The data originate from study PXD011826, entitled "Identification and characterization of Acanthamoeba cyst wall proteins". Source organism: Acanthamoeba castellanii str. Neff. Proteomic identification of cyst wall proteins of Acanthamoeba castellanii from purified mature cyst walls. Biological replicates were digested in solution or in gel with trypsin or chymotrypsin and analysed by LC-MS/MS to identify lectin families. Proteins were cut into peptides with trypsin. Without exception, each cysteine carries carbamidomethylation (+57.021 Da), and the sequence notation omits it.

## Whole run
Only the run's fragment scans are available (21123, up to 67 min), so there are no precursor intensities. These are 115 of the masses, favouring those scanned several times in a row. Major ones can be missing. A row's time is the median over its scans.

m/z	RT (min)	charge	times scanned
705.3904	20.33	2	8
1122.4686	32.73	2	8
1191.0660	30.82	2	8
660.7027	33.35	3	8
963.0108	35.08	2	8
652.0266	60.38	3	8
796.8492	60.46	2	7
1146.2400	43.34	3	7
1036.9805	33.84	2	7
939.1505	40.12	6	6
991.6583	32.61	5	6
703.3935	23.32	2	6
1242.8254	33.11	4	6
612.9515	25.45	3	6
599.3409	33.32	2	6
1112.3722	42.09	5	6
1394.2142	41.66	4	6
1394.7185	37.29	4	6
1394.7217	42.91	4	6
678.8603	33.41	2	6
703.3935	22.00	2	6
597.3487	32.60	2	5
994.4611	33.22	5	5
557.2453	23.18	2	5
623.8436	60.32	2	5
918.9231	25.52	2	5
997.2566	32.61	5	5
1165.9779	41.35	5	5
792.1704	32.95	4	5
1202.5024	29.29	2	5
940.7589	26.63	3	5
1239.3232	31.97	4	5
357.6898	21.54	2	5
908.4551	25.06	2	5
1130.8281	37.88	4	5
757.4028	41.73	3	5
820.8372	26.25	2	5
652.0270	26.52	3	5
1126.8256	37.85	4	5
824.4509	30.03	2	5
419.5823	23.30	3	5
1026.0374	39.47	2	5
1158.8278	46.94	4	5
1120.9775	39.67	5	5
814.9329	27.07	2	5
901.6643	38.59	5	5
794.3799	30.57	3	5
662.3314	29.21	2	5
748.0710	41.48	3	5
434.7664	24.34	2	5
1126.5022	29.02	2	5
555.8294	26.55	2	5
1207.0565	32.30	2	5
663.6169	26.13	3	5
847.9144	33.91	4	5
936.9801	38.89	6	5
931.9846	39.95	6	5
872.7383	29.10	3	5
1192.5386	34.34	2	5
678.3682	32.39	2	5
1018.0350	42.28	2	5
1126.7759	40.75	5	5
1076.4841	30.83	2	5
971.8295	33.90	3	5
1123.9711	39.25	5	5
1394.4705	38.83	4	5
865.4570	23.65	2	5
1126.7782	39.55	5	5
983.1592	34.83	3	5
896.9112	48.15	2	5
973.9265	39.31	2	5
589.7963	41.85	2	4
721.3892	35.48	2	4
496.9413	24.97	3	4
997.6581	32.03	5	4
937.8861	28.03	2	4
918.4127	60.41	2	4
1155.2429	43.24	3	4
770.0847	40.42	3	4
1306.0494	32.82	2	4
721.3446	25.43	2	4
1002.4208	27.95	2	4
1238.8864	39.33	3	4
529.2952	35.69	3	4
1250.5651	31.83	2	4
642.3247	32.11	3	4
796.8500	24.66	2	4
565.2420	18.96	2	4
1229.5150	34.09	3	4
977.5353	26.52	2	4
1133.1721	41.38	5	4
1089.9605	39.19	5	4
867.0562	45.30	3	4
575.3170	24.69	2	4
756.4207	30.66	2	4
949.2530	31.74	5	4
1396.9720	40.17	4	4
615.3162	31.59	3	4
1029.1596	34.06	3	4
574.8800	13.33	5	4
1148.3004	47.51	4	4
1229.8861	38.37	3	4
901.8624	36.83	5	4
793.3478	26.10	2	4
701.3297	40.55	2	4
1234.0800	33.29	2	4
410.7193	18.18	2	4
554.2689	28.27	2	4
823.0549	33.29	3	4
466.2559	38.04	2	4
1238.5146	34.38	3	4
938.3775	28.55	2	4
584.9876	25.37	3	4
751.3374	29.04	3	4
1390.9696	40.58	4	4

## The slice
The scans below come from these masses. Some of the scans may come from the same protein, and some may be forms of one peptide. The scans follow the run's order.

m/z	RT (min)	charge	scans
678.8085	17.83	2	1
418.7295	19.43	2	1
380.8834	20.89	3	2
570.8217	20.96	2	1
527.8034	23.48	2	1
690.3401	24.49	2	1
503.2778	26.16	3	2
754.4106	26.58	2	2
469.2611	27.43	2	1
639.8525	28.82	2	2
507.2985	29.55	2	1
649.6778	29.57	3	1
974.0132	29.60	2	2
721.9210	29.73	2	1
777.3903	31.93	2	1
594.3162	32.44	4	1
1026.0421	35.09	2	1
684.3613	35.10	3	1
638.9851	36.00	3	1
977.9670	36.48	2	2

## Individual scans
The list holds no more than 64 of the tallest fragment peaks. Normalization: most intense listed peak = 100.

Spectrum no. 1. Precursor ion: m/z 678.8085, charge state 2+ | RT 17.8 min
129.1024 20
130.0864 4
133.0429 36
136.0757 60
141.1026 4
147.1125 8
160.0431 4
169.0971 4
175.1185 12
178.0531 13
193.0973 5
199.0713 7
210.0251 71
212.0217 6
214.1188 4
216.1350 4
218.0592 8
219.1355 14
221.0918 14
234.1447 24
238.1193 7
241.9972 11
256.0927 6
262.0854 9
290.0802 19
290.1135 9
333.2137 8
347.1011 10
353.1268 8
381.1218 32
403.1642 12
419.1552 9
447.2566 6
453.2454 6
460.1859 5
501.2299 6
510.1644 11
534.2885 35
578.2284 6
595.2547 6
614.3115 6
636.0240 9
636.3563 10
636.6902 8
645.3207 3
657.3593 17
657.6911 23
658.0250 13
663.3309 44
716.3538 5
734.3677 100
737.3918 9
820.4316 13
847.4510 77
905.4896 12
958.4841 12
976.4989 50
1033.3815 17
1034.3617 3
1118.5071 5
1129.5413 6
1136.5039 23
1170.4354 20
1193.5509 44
Best hit: YGCELAESNVSK (confident, 99%)
Protein: Uncharacterized protein (ACA1_174580, L8HHV7)
Peaks accounted for:
734.3677	y7
847.4510	y8
136.0757	imm Y
976.4989	y9
663.3309	y6
1193.5509	y11
133.0429	imm C(cam)
534.2885	y5
381.1218	b3
234.1447	y2
129.1024	y1-H2O
290.0802	internal CE
221.0918	b2
403.1642	internal CEL
958.4841	y9-H2O
510.1644	b4
347.1011	internal GCE
262.0854	internal CE-CO
333.2137	y3
353.1268	a3
218.0592	internal GC
147.1125	y1
447.2566	y4
193.0973	a2
716.3538	y7-H2O
1118.5071	y10-H2O
460.1859	internal GCEL
130.0864	y1-NH3
216.1350	y2-H2O
214.1188	internal NV
645.3207	y6-H2O

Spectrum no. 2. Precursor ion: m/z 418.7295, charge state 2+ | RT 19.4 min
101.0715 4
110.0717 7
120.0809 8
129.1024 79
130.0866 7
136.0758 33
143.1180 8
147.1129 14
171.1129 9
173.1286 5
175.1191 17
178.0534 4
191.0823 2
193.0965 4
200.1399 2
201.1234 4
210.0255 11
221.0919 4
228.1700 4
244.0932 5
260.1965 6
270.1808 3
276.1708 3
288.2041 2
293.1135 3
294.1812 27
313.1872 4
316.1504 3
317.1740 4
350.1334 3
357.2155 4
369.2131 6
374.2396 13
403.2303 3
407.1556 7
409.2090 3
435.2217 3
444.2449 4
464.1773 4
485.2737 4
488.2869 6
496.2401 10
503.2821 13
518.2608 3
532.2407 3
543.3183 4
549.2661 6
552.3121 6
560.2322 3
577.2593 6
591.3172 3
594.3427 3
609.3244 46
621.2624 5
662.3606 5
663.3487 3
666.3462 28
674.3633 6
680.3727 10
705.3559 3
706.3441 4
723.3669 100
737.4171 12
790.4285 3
Best hit: LGYENLK (confident, 99%)
Protein: Uncharacterized protein (ACA1_174580, L8HHV7)
Peaks accounted for:
723.3669	y6
129.1024	y1-H2O
136.0758	imm Y
666.3462	y5
147.1129	y1
503.2821	y4
374.2396	y3
171.1129	b2
143.1180	a2
407.1556	internal YEN
130.0866	y1-NH3
260.1965	y2
577.2593	b5
549.2661	a5
244.0932	internal EN
485.2737	y4-H2O
464.1773	internal GYEN
193.0965	internal GY-CO
706.3441	y6-NH3
357.2155	y3-NH3
221.0919	internal GY
350.1334	internal GYE
560.2322	b5-NH3
705.3559	y6-H2O
293.1135	internal YE

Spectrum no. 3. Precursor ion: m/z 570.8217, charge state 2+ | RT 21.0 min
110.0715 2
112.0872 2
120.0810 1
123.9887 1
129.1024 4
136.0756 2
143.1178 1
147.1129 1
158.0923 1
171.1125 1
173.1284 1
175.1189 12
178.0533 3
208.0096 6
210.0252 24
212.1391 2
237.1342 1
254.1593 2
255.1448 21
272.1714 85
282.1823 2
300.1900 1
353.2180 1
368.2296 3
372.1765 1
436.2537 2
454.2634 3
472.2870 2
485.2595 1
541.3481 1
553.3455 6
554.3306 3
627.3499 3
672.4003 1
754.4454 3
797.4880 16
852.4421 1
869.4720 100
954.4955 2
Best hit: IEELLRDPR (fairly confident, 95%)
Protein: General stress protein 26 (ACA1_116880, L8H4X0)
Peaks accounted for:
869.4720	b7
272.1714	y2
255.1448	y2-NH3
175.1189	y1
754.4454	b6
254.1593	y2-H2O
112.0872	imm R-NH3
485.2595	b4
372.1765	b3
852.4421	b7-NH3
158.0923	y1-NH3

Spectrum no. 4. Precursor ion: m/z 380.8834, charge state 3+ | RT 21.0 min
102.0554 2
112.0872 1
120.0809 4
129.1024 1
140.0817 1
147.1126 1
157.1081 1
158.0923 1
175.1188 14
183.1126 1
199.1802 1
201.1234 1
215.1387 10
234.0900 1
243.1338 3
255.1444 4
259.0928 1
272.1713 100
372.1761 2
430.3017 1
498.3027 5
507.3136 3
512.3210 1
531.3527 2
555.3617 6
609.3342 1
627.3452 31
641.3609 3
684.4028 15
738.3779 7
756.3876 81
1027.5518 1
Same neutral mass as scan 3, in a different charge state and at about the same time. Shared peaks include scan 3's b3, y1 and y2.
Best hit: IEELLRDPR (confident, 99%)
Protein: General stress protein 26 (ACA1_116880, L8H4X0)
Peaks accounted for:
272.1713	y2
175.1188	y1
215.1387	a2
498.3027	internal LLRD
255.1444	y2-NH3
243.1338	b2
372.1761	b3
102.0554	imm E
1027.5518	y8
112.0872	imm R-NH3
158.0923	y1-NH3
512.3210	internal ELLR
157.1081	y1-H2O
259.0928	internal EE

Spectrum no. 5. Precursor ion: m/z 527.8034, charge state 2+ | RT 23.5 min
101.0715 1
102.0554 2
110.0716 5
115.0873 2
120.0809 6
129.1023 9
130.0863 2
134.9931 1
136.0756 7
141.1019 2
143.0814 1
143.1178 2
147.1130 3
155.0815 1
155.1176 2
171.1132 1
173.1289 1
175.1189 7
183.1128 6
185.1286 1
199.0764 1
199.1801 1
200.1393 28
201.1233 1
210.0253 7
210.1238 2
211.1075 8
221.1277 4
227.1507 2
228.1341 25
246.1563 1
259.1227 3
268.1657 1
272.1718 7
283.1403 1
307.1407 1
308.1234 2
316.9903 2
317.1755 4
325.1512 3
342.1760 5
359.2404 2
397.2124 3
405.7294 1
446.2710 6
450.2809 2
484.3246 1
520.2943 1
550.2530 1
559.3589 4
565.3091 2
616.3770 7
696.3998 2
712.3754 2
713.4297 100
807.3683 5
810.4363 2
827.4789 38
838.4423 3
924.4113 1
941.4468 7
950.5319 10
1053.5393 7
Best hit: NLNPGLSIAR (confident, 99%)
Protein: succinate dehydrogenase (ACA1_393590, L8H1N8)
Peaks accounted for:
713.4297	y7
827.4789	y8
200.1393	a2
228.1341	b2
211.1075	b2-NH3
175.1189	y1
616.3770	y6
446.2710	y4
183.1128	internal LS-H2O
342.1760	b3
559.3589	y5
325.1512	b3-NH3
696.3998	y7-NH3
359.2404	y3
143.1178	internal GL-CO
210.1238	b2-H2O
185.1286	internal IA
201.1233	internal LS
155.0815	internal PG
405.7294	y8-NH3++
173.1289	internal LS-CO
268.1657	internal PGL
246.1563	y2
171.1132	internal GL

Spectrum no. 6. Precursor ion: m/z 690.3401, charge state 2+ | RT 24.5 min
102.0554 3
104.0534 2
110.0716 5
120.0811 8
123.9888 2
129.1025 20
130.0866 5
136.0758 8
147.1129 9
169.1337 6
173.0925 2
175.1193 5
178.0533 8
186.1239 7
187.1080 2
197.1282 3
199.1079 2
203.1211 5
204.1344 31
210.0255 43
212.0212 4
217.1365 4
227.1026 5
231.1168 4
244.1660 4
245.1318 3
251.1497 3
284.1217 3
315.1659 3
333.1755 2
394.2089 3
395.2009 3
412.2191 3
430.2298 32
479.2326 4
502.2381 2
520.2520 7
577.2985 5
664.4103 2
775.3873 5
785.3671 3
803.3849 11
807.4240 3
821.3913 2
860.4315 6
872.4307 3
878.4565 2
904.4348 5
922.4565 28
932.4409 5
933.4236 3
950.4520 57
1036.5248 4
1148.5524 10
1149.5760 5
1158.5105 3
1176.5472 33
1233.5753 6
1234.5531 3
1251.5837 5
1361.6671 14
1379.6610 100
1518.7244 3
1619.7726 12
Best hit: EAYRPWFPEGK (confident, 99%)
Protein: General stress protein 26 (ACA1_116880, L8H4X0)
Peaks accounted for:
950.4520	b7
1176.5472	b9
430.2298	y4
204.1344	y2
922.4565	a7
129.1025	y1-H2O
803.3849	b6
1148.5524	a9
147.1129	y1
136.0758	imm Y
120.0811	imm F
520.2520	b4
186.1239	y2-H2O
860.4315	y7
1233.5753	b10
130.0866	y1-NH3
227.1026	internal PE
577.2985	y5
932.4409	b7-H2O
775.3873	a6
412.2191	y4-H2O
284.1217	internal PEG
102.0554	a1
785.3671	b6-H2O
933.4236	b7-NH3
315.1659	y3-H2O
173.0925	a2
199.1079	internal PE-CO
187.1080	y2-NH3
333.1755	y3
502.2381	b4-H2O

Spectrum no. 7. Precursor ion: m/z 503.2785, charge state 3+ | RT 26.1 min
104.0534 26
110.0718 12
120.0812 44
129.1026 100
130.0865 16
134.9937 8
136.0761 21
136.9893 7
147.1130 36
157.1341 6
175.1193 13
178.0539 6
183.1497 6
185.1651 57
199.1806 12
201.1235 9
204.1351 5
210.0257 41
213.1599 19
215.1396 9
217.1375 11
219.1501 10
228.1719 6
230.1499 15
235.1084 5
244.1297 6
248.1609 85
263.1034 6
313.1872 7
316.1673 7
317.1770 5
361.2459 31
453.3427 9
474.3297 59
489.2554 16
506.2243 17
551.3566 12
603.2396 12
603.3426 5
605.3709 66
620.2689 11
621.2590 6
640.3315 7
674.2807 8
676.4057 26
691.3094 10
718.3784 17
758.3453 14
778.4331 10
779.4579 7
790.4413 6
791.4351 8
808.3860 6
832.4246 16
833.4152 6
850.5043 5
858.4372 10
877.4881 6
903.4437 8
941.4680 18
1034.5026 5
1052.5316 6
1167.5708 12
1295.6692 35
Best hit: LVKDFDNAMLITK (confident, 99%)
Protein: General stress protein 26 (ACA1_116880, L8H4X0)
Peaks accounted for:
129.1026	y1-H2O
248.1609	y2
605.3709	y5
474.3297	y4
185.1651	a2
120.0812	imm F
147.1130	y1
1295.6692	y11
361.2459	y3
104.0534	imm M
676.4057	y6
213.1599	b2
506.2243	internal KDFD
718.3784	b6
832.4246	b7
130.0865	y1-NH3
230.1499	y2-H2O
1167.5708	y10
215.1396	internal IT
316.1673	internal AML
1052.5316	y9
263.1034	internal DF
790.4413	y7
228.1719	internal VK
244.1297	internal KD
603.3426	b5
235.1084	internal DF-CO
1034.5026	b9

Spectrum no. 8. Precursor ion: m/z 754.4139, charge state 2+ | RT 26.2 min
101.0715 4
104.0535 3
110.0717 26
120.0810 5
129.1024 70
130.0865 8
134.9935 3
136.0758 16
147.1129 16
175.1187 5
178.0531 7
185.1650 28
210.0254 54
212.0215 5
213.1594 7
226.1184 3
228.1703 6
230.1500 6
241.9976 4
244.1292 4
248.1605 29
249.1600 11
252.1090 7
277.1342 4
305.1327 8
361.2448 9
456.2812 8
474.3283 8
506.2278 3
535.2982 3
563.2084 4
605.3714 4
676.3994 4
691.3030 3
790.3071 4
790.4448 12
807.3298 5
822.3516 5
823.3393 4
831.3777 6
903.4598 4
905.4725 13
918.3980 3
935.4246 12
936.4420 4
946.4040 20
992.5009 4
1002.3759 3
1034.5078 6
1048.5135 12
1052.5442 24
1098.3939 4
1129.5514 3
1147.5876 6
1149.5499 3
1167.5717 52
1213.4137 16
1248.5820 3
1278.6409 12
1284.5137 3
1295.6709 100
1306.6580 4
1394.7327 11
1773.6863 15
Same neutral mass as scan 7, at another charge and at about the same time. Recurring here: scan 7's y3, y4, y5, y6, y7, y9, y10 and y11.
Best hit: LVKDFDNAMLITK (confident, 99%)
Protein: General stress protein 26 (ACA1_116880, L8H4X0)
Peaks accounted for:
1295.6709	y11
129.1024	y1-H2O
1167.5717	y10
248.1605	y2
185.1650	a2
1052.5442	y9
147.1129	y1
905.4725	y8
1278.6409	y11-NH3
790.4448	y7
1394.7327	y12
361.2448	y3
130.0865	y1-NH3
456.2812	b4
474.3283	y4
213.1594	b2
228.1703	internal VK
1034.5078	b9
1147.5876	b10
230.1500	y2-H2O
120.0810	imm F
244.1292	internal KD
605.3714	y5
676.3994	y6
903.4598	b8
104.0535	imm M
506.2278	internal KDFD
1149.5499	y10-H2O

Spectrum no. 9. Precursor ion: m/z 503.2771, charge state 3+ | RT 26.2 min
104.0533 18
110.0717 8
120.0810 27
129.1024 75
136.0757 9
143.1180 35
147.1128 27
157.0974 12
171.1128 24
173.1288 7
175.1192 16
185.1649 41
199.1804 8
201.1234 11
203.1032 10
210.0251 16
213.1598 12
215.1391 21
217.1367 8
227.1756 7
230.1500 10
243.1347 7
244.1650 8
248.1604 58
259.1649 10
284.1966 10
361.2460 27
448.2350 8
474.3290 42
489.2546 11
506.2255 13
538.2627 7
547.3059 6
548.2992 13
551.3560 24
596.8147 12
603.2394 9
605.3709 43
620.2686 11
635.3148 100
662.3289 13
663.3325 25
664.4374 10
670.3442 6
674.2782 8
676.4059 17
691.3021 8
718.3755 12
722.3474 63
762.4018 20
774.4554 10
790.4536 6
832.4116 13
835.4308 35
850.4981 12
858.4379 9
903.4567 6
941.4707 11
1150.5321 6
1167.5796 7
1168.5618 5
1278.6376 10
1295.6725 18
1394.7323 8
Same neutral mass as scan 8, at another charge and at about the same time. Recurring here: that scan's y3, y4, y5, y6, y7, y10, y11 and y12.
Best hit: LVKDFDNAMLITK (confident, 99%)
Protein: General stress protein 26 (ACA1_116880, L8H4X0)
Peaks accounted for:
129.1024	y1-H2O
248.1604	y2
605.3709	y5
474.3290	y4
185.1649	a2
147.1128	y1
120.0810	imm F
361.2460	y3
1295.6725	y11
104.0533	imm M
676.4059	y6
506.2255	internal KDFD
832.4116	b7
213.1598	b2
718.3755	b6
230.1500	y2-H2O
1278.6376	y11-NH3
1394.7323	y12
1167.5796	y10
1150.5321	y10-NH3
790.4536	y7
903.4567	b8

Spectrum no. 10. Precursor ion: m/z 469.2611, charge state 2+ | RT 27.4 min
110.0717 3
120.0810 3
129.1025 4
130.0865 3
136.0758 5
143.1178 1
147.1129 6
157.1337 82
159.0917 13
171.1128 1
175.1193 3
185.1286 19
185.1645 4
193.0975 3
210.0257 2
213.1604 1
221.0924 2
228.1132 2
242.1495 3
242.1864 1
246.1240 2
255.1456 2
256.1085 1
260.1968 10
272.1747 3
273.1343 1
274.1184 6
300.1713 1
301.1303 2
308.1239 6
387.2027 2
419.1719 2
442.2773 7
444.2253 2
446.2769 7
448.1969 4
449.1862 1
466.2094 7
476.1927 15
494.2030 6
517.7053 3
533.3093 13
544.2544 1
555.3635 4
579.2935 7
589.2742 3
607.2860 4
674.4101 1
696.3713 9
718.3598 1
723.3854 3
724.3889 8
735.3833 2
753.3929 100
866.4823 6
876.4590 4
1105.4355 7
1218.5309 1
Best hit: ALGYSWIK (confident, 99%)
Protein: Uncharacterized protein (ACA1_174580, L8HHV7)
Peaks accounted for:
753.3929	y6
157.1337	a2
185.1286	b2
159.0917	imm W
533.3093	y4
260.1968	y2
696.3713	y5
446.2769	y3
494.2030	internal GYSW
274.1184	internal SW
866.4823	y7
147.1129	y1
308.1239	internal GYS
136.0758	imm Y
129.1025	y1-H2O
272.1747	internal WI-CO
130.0865	y1-NH3
193.0975	internal GY-CO
242.1495	b3
246.1240	internal SW-CO
221.0924	internal GY
387.2027	b4-H2O
735.3833	y6-H2O
171.1128	internal LG
242.1864	y2-H2O
256.1085	internal SW-H2O
300.1713	internal WI
143.1178	internal LG-CO

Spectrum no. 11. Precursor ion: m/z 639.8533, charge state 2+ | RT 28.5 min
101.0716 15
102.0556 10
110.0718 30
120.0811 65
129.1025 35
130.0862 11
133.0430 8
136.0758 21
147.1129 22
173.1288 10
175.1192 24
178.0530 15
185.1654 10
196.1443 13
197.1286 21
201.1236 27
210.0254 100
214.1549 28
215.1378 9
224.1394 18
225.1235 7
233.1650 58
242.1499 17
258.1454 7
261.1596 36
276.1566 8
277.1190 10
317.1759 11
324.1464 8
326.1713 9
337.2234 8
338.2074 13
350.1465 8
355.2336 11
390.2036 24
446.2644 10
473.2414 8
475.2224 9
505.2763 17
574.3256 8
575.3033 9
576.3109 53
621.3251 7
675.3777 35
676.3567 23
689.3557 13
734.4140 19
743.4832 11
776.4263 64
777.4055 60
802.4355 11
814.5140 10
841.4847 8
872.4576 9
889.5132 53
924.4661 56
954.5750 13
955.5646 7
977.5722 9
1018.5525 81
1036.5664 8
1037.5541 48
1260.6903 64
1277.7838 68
Best hit: LFELTVATTQR (fairly confident, 90%)
Protein: Uncharacterized protein (ACA1_174580, L8HHV7)
Peaks accounted for:
1018.5525	y9
120.0811	imm F
776.4263	y7
233.1650	a2
576.3109	y5
889.5132	y8
261.1596	b2
675.3777	y6
390.2036	b3
175.1192	y1
505.2763	y4
101.0716	imm Q
102.0556	imm E

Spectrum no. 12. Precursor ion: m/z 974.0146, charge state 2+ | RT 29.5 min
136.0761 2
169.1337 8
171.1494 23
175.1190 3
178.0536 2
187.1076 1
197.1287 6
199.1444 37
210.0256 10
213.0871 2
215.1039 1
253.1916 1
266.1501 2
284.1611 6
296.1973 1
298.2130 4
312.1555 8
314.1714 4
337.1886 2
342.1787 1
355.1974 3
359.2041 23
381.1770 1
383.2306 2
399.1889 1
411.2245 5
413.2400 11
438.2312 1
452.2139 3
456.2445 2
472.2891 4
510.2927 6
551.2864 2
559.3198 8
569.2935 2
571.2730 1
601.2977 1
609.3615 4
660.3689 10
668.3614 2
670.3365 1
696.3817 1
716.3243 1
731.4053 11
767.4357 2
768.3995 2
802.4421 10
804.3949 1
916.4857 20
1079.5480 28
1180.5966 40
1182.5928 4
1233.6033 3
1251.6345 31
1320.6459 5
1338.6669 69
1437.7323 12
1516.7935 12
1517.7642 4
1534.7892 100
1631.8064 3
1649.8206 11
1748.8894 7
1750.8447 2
Best hit: VVVDPVSATYNAATSLPSR (confident, 99%)
Protein: Uncharacterized protein (ACA1_174580, L8HHV7)
Peaks accounted for:
1534.7892	y15
1338.6669	y13
1180.5966	y11
199.1444	b2
1251.6345	y12
1079.5480	y10
359.2041	y3
171.1494	a2
916.4857	y9
1437.7323	y14
413.2400	b4
1649.8206	y16
731.4053	y7
660.3689	y6
802.4421	y8
169.1337	internal PV-CO
312.1555	internal VDP
559.3198	y5
1748.8894	y17
197.1287	internal PV
510.2927	b5
284.1611	internal PVS
1320.6459	y13-H2O
411.2245	internal VVDP
1517.7642	y15-NH3
472.2891	y4
314.1714	internal VVD
609.3615	b6
298.2130	b3
1631.8064	y16-H2O
175.1190	y1
355.1974	internal PVSA
213.0871	internal DP
456.2445	internal PVSAT
767.4357	b8
266.1501	internal PVS-H2O
136.0761	imm Y
215.1039	internal VD
399.1889	internal DPVS
342.1787	y3-NH3
187.1076	internal VS

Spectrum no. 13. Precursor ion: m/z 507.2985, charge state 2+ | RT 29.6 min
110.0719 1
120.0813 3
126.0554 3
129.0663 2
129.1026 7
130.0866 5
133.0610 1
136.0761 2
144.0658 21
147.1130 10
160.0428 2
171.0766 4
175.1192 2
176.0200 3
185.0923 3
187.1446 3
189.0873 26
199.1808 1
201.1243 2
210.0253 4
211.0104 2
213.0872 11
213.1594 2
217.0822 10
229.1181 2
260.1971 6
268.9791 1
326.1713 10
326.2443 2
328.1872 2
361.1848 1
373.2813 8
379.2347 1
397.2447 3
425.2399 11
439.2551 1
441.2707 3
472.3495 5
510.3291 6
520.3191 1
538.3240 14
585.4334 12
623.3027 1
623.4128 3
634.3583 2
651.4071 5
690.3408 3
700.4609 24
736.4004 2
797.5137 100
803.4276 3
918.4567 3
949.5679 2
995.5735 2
Best hit: DTPDLVLLK (confident, 99%)
Protein: General stress protein 26 (ACA1_116880, L8H4X0)
Peaks accounted for:
797.5137	y7
189.0873	a2
700.4609	y6
538.3240	internal PDLVL
585.4334	y5
425.2399	internal PDLV
213.0872	internal PD
147.1130	y1
217.0822	b2
326.1713	internal PDL
373.2813	y3
129.1026	y1-H2O
260.1971	y2
472.3495	y4
651.4071	internal PDLVLL
130.0866	y1-NH3
185.0923	internal PD-CO
441.2707	y8-NH3++
328.1872	internal DLV
326.2443	internal LVL
201.1243	internal DL-CO
213.1594	internal LV
229.1181	internal DL
623.3027	b6-H2O

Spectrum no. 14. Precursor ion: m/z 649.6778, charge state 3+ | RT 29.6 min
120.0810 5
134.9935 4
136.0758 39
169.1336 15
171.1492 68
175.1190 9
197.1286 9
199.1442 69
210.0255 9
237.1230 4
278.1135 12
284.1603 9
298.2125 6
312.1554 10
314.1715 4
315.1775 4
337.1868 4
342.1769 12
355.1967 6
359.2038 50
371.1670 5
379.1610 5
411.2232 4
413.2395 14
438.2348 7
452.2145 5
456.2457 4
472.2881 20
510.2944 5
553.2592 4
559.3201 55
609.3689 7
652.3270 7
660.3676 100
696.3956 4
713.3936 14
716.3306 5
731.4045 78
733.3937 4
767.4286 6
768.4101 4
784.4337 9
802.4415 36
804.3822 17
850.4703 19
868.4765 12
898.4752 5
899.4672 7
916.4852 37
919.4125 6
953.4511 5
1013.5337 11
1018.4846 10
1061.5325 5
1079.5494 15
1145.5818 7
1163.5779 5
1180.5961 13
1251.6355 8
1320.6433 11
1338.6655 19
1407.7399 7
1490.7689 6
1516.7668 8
The same neutral mass as scan 12, in a different charge state and at about the same time. The peaks in common include that scan's y6, y7, y8, y9, y10, y11, y12 and y13.
Best hit: VVVDPVSATYNAATSLPSR (confident, 99%)
Protein: Uncharacterized protein (ACA1_174580, L8HHV7)
Peaks accounted for:
660.3676	y6
731.4045	y7
199.1442	b2
171.1492	a2
559.3201	y5
359.2038	y3
136.0758	imm Y
916.4852	y9
802.4415	y8
472.2881	y4
850.4703	b9-H2O
1338.6655	y13
169.1336	internal PV-CO
1079.5494	y10
713.3936	y7-H2O
413.2395	b4
1180.5961	y11
342.1769	y3-NH3
868.4765	b9
278.1135	internal YN
1320.6433	y13-H2O
1013.5337	b10-H2O
312.1554	internal VDP
175.1190	y1
197.1286	internal PV
284.1603	internal PVS
784.4337	y8-H2O
1516.7668	y15-H2O
1251.6355	y12
1145.5818	b11
767.4286	b8
298.2125	b3
355.1967	internal PVSA
898.4752	y9-H2O
379.1610	internal TYN
510.2944	b5
1163.5779	y11-NH3
1061.5325	y10-H2O
411.2232	internal VVDP
696.3956	b7
456.2457	internal PVSAT
314.1715	internal VVD

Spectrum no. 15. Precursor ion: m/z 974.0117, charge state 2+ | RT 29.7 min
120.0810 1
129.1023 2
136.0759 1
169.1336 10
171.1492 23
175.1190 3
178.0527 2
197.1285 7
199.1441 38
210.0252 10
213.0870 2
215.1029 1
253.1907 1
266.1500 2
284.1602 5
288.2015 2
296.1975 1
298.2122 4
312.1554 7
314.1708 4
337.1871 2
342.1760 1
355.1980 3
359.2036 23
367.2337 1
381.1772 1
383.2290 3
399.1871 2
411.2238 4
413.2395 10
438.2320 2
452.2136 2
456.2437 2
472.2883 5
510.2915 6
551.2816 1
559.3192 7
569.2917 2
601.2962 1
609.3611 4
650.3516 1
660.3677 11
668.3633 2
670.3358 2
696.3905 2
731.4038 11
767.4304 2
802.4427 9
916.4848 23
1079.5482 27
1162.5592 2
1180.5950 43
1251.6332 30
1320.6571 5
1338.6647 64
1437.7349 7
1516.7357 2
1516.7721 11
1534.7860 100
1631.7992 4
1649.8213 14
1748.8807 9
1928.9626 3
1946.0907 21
The same neutral mass as scan 14, in a different charge state and at about the same time. Recurring here: scan 14's y6, y7, y8, y9, y10, y11, y12 and y13.
Best hit: VVVDPVSATYNAATSLPSR (confident, 99%)
Protein: Uncharacterized protein (ACA1_174580, L8HHV7)
Peaks accounted for:
1534.7860	y15
1338.6647	y13
1180.5950	y11
199.1441	b2
1251.6332	y12
1079.5482	y10
359.2036	y3
916.4848	y9
171.1492	a2
1649.8213	y16
731.4038	y7
1516.7721	y15-H2O
660.3677	y6
413.2395	b4
169.1336	internal PV-CO
1748.8807	y17
802.4427	y8
1437.7349	y14
312.1554	internal VDP
559.3192	y5
197.1285	internal PV
510.2915	b5
472.2883	y4
1320.6571	y13-H2O
284.1602	internal PVS
411.2238	internal VVDP
314.1708	internal VVD
609.3611	b6
1631.7992	y16-H2O
298.2122	b3
355.1980	internal PVSA
175.1190	y1
213.0870	internal DP
696.3905	b7
767.4304	b8
399.1871	internal DPVS
266.1500	internal PVS-H2O
456.2437	internal PVSAT
136.0759	imm Y
342.1760	y3-NH3
215.1029	internal VD

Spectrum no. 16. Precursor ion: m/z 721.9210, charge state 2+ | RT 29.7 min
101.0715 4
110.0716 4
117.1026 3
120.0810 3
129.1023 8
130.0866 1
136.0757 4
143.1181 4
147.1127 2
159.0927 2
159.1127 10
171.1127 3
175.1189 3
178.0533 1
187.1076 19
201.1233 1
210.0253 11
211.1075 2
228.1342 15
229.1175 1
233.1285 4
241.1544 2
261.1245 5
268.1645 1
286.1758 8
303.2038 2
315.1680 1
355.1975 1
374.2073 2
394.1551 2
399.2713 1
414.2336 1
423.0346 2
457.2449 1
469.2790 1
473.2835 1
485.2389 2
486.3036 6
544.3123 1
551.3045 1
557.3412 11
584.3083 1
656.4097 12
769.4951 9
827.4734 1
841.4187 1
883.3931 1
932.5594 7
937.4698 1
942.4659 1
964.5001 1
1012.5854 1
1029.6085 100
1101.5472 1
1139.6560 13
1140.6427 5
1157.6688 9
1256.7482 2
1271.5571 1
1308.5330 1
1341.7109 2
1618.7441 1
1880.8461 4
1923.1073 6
Best hit: SVVQPYLVAPTLR (confident, 99%)
Protein: Uncharacterized protein (ACA1_174580, L8HHV7)
Peaks accounted for:
1029.6085	y9
187.1076	b2
228.1342	internal VQ
1139.6560	y10-H2O
656.4097	y6
557.3412	y5
159.1127	a2
1157.6688	y10
769.4951	y7
286.1758	b3
932.5594	y8
486.3036	y4
1140.6427	y10-NH3
261.1245	internal PY
233.1285	internal PY-CO
136.0757	imm Y
143.1181	internal VA-CO
101.0715	imm Q
171.1127	internal VA
175.1189	y1
1256.7482	y11
374.2073	internal PYL
414.2336	b4
268.1645	b3-H2O
1012.5854	y9-NH3
469.2790	y4-NH3
544.3123	internal PYLVA

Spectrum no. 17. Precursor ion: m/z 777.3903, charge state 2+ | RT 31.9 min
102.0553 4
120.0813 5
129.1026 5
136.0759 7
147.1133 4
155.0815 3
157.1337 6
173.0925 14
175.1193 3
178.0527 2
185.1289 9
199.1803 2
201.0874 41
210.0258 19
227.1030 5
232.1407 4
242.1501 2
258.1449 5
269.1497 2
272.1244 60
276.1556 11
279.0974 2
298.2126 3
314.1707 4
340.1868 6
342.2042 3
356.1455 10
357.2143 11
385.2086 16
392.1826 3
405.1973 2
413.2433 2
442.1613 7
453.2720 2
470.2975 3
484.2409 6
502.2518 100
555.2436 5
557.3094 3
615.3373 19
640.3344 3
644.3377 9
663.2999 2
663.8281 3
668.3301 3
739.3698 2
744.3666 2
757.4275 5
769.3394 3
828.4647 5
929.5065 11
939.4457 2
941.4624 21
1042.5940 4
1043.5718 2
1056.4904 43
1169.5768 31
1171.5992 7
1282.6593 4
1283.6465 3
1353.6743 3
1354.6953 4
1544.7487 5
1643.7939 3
Best hit: AEALLDYYLPEEK (confident, 99%)
Protein: Uncharacterized protein (ACA1_174580, L8HHV7)
Peaks accounted for:
502.2518	y4
272.1244	b3
1056.4904	y8
201.0874	b2
1169.5768	y9
941.4624	y7
615.3373	y5
385.2086	b4
173.0925	a2
276.1556	y2
357.2143	a4
356.1455	internal PEE
185.1289	internal AL
442.1613	internal DYY
136.0759	imm Y
157.1337	internal AL-CO
484.2409	y4-H2O
340.1868	internal LPE
555.2436	internal LDYY
258.1449	y2-H2O
129.1026	y1-H2O
227.1030	internal PE
314.1707	internal EAL
1282.6593	y10
102.0553	imm E
147.1133	y1
392.1826	internal LDY
342.2042	internal LLD
298.2126	internal ALL
939.4457	b8
413.2433	internal ALLD
405.1973	y3
279.0974	internal DY

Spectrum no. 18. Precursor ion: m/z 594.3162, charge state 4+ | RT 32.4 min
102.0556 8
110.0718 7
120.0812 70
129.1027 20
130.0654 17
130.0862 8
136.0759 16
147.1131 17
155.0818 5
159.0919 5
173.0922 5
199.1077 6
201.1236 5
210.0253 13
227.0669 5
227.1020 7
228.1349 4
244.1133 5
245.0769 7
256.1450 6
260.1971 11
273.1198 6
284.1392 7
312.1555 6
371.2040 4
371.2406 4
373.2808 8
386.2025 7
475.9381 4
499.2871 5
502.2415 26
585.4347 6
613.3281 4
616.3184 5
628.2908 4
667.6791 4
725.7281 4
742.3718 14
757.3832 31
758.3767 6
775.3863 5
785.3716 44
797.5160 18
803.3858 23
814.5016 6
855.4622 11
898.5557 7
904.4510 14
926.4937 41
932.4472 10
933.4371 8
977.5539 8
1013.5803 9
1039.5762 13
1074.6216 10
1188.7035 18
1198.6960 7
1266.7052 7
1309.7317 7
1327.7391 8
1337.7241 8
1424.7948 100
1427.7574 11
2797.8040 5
Against scan 6, this peptide measures about 994.57 Da heavier. Recurring here: that scan's b6 and y1. Moved by the same mass: that scan's y2 to 1198.6960 (y11 here), y3 to 1327.7391 (y12 here), y4 to 1424.7948 (y13 here).
Best hit: EAYRPWFPEGKDTPDLVLLK (confident, 99%)
Protein: General stress protein 26 (ACA1_116880, L8H4X0)
Peaks accounted for:
1424.7948	y13
120.0812	imm F
785.3716	b6-H2O
502.2415	b4-H2O
803.3858	b6
129.1027	y1-H2O
797.5160	y7
147.1131	y1
136.0759	imm Y
260.1971	y2
932.4472	b7-H2O
1013.5803	y9
130.0862	y1-NH3
933.4371	b7-NH3
102.0556	a1
1327.7391	y12
373.2808	y3
1309.7317	y12-H2O
227.1020	internal PE
284.1392	internal PW
1198.6960	y11
898.5557	y8
256.1450	internal PW-CO
199.1077	internal TP
585.4347	y5
159.0919	imm W
775.3863	a6
173.0922	a2
628.2908	internal PEGKDT

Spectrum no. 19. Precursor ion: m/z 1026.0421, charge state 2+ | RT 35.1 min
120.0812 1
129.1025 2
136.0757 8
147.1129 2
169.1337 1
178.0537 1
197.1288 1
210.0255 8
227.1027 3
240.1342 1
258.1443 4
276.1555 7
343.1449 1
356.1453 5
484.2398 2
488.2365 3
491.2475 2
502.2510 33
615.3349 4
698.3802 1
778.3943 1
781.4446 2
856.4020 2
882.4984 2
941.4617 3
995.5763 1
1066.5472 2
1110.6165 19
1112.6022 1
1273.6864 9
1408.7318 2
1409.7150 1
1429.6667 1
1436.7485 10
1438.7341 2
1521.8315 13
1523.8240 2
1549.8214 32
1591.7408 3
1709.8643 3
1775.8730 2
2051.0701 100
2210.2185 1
Compared with scan 17, the neutral mass is about 497.30 Da heavier. The peaks in common include scan 17's y1, y2, y4, y5 and y7. Moved by the same mass: scan 17's b2 to 698.3802 (b6 here), b4 to 882.4984 (b8 here), b8 to 1436.7485 (b12 here).
Best hit: LLDRAEALLDYYLPEEK (confident, 99%)
Protein: Uncharacterized protein (ACA1_174580, L8HHV7)
Peaks accounted for:
2051.0701	prec
502.2510	y4
1549.8214	b13
1110.6165	b10
1521.8315	a13
1436.7485	b12
1273.6864	b11
136.0757	imm Y
276.1555	y2
356.1453	internal PEE
615.3349	y5
258.1443	y2-H2O
1709.8643	y14
941.4617	y7
227.1027	internal PE
882.4984	b8
147.1129	y1
129.1025	y1-H2O
484.2398	y4-H2O
778.3943	y6
698.3802	b6
995.5763	b9

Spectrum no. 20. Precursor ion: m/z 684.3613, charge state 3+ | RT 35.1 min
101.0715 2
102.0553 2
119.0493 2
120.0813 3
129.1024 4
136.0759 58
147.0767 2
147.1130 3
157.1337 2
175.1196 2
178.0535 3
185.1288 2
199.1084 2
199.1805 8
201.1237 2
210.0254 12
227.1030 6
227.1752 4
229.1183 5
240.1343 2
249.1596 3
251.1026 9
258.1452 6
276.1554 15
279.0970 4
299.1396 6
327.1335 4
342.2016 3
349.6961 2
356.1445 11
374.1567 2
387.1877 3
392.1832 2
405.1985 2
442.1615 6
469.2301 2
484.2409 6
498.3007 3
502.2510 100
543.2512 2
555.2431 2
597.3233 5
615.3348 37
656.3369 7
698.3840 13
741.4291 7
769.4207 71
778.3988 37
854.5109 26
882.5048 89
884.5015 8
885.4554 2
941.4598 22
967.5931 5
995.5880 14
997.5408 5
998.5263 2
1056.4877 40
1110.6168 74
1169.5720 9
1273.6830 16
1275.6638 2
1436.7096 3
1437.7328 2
Same neutral mass as scan 19, at another charge and at about the same time. The peaks in common include scan 19's b10, b11, y1, y2, y4, y5, y6 and y7.
Best hit: LLDRAEALLDYYLPEEK (confident, 99%)
Protein: Uncharacterized protein (ACA1_174580, L8HHV7)
Peaks accounted for:
502.2510	y4
882.5048	b8
1110.6168	b10
769.4207	b7
136.0759	imm Y
1056.4877	y8
778.3988	y6
615.3348	y5
854.5109	a8
941.4598	y7
1273.6830	b11
276.1554	y2
995.5880	b9
698.3840	b6
356.1445	internal PEE
1169.5720	y9
251.1026	internal DY-CO
199.1805	a2
741.4291	a7
258.1452	y2-H2O
484.2409	y4-H2O
442.1615	internal DYY
227.1030	internal PE
299.1396	internal YY-CO
229.1183	internal LD
597.3233	y5-H2O
967.5931	a9
327.1335	internal YY
129.1024	y1-H2O
279.0970	internal DY
227.1752	b2
147.1130	y1
498.3007	b4
387.1877	y3-H2O
342.2016	b3
185.1288	internal AL
102.0553	imm E
199.1084	internal PE-CO
157.1337	internal AL-CO
405.1985	y3
555.2431	internal LDYY
469.2301	internal LPEE
392.1832	internal LDY
349.6961	b6++
201.1237	internal LD-CO

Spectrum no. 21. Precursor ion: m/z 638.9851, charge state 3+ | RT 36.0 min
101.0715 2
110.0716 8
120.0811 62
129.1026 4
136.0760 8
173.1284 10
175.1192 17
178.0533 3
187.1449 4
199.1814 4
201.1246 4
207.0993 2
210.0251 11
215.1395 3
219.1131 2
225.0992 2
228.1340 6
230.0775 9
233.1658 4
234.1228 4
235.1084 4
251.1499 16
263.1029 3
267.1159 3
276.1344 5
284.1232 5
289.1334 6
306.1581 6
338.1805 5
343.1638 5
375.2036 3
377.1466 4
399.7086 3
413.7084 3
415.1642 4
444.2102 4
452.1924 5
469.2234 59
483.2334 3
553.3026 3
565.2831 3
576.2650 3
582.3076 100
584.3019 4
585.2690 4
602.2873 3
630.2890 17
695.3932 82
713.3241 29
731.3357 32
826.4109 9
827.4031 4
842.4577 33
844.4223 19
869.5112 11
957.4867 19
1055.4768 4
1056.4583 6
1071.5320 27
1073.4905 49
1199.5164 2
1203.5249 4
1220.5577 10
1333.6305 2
Best hit: LHSYETLNDFLIYMR (confident, 99%)
Protein: Uncharacterized protein (ACA1_174580, L8HHV7)
Peaks accounted for:
582.3076	y4
695.3932	y5
120.0811	imm F
469.2234	y3
1073.4905	b9
842.4577	y6
731.3357	b6
713.3241	b6-H2O
1071.5320	y8
957.4867	y7
844.4223	b7
175.1192	y1
630.2890	b5
251.1499	b2
1220.5577	b10
826.4109	b7-H2O
230.0775	internal ND
136.0760	imm Y
110.0716	imm H
289.1334	y2-NH3
306.1581	y2
228.1340	internal LN
1056.4583	b9-NH3
452.1924	y3-NH3
343.1638	internal LND
338.1805	b3
1203.5249	b10-NH3
377.1466	internal NDF
187.1449	internal TL-CO
235.1084	internal DF-CO
584.3019	y9-NH3++
1055.4768	b9-H2O
444.2102	internal TLND
413.7084	b7-H2O++
565.2831	y4-NH3
483.2334	b4-H2O
215.1395	internal TL
263.1029	internal DF
225.0992	internal HS
1333.6305	b11

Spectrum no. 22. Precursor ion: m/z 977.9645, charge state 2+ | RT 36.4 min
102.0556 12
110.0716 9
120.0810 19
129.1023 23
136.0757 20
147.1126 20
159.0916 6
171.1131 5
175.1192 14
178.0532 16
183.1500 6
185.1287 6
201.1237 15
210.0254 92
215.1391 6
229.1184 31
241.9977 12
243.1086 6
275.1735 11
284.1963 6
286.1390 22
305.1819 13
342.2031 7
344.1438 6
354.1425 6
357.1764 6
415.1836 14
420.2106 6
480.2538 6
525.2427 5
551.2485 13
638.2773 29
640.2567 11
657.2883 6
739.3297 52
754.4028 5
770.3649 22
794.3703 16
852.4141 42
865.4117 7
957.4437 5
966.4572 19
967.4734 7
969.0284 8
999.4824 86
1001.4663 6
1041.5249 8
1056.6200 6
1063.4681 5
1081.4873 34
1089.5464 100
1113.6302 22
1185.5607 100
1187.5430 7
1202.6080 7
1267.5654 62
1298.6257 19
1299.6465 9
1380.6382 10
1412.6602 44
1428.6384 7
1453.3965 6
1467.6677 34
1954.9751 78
Best hit: ADVEQNLWFITSMDSAK (confident, 99%)
Protein: General stress protein 26 (ACA1_116880, L8H4X0)
Peaks accounted for:
1185.5607	y10
999.4824	y9
739.3297	y7
852.4141	y8
229.1184	internal VE
638.2773	y6
129.1023	y1-H2O
770.3649	b7
286.1390	b3
147.1126	y1
120.0810	imm F
1298.6257	y11
201.1237	y2-NH3
415.1836	b4
551.2485	y5
305.1819	y3
102.0556	imm E
640.2567	b6-NH3
1299.6465	b11-H2O
420.2106	y4
159.0916	imm W
344.1438	internal DVE
357.1764	internal VEQ
215.1391	internal IT
243.1086	internal QN
657.2883	b6

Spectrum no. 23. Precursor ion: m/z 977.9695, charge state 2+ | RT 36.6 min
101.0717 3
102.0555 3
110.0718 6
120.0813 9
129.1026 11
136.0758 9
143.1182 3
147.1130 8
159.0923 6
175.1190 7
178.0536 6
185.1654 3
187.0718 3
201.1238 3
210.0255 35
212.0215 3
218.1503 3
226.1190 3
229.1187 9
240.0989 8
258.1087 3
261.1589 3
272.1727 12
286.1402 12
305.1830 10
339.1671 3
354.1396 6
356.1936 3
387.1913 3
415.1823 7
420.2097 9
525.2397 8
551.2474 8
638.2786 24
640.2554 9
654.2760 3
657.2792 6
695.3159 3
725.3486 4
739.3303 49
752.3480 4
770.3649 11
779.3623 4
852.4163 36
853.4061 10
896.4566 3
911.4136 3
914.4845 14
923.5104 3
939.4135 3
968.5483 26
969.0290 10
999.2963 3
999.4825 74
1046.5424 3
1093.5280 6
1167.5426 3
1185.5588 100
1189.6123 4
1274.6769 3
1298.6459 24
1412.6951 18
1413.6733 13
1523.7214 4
The same precursor as scan 22 and at about the same time. Shared peaks include scan 22's y4, y5, y6, y7, y8, y9, y10 and y11.
Best hit: ADVEQNLWFITSMDSAK (confident, 99%)
Protein: General stress protein 26 (ACA1_116880, L8H4X0)
Peaks accounted for:
1185.5588	y10
999.4825	y9
739.3303	y7
852.4163	y8
638.2786	y6
1298.6459	y11
1412.6951	y12
286.1402	b3
129.1026	y1-H2O
770.3649	b7
305.1830	y3
420.2097	y4
229.1187	internal VE
120.0813	imm F
640.2554	b6-NH3
551.2474	y5
147.1130	y1
240.0989	internal EQ-H2O
415.1823	b4
657.2792	b6
159.0923	imm W
1523.7214	y13-NH3
258.1087	internal EQ
101.0717	imm Q
261.1589	internal FI
201.1238	y2-NH3
939.4135	b8-NH3
187.0718	b2
1167.5426	y10-H2O
356.1936	internal QNL
102.0555	imm E
218.1503	y2

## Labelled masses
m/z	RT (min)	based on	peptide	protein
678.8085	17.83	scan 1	YGCELAESNVSK	Uncharacterized protein (L8HHV7)
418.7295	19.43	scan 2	LGYENLK	Uncharacterized protein (L8HHV7)
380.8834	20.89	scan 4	IEELLRDPR	General stress protein 26 (L8H4X0)
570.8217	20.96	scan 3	IEELLRDPR	General stress protein 26 (L8H4X0)
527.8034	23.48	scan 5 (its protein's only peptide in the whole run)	NLNPGLSIAR	succinate dehydrogenase (L8H1N8) (rests on one peptide)
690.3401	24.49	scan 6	EAYRPWFPEGK	General stress protein 26 (L8H4X0)
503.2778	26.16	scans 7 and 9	LVKDFDNAMLITK	General stress protein 26 (L8H4X0)
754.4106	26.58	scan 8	LVKDFDNAMLITK	General stress protein 26 (L8H4X0)
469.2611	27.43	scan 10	ALGYSWIK	Uncharacterized protein (L8HHV7)
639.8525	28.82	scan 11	LFELTVATTQR	Uncharacterized protein (L8HHV7)
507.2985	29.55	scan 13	DTPDLVLLK	General stress protein 26 (L8H4X0)
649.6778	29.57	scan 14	VVVDPVSATYNAATSLPSR	Uncharacterized protein (L8HHV7)
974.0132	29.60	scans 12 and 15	VVVDPVSATYNAATSLPSR	Uncharacterized protein (L8HHV7)
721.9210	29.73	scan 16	SVVQPYLVAPTLR	Uncharacterized protein (L8HHV7)
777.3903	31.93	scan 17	AEALLDYYLPEEK	Uncharacterized protein (L8HHV7)
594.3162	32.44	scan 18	EAYRPWFPEGKDTPDLVLLK	General stress protein 26 (L8H4X0)
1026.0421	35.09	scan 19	LLDRAEALLDYYLPEEK	Uncharacterized protein (L8HHV7)
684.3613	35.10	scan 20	LLDRAEALLDYYLPEEK	Uncharacterized protein (L8HHV7)
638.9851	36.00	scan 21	LHSYETLNDFLIYMR	Uncharacterized protein (L8HHV7)
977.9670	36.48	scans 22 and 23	ADVEQNLWFITSMDSAK	General stress protein 26 (L8H4X0)

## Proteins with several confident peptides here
- Scans 1, 2, 10, 11, 12, 14, 15, 16, 17, 19, 20 and 21: 9 peptides of Uncharacterized protein (ACA1_174580, L8HHV7). These scans cover residues 32-39, 61-72, 118-153, 180-190, 195-201, 208-222 and 257-269 of its 303 residues.
- Scans 3, 4, 6, 7, 8, 9, 13, 18, 22 and 23: 6 peptides of General stress protein 26 (ACA1_116880, L8H4X0). These scans cover residues 18-30, 46-71 and 104-123 of its 174 residues.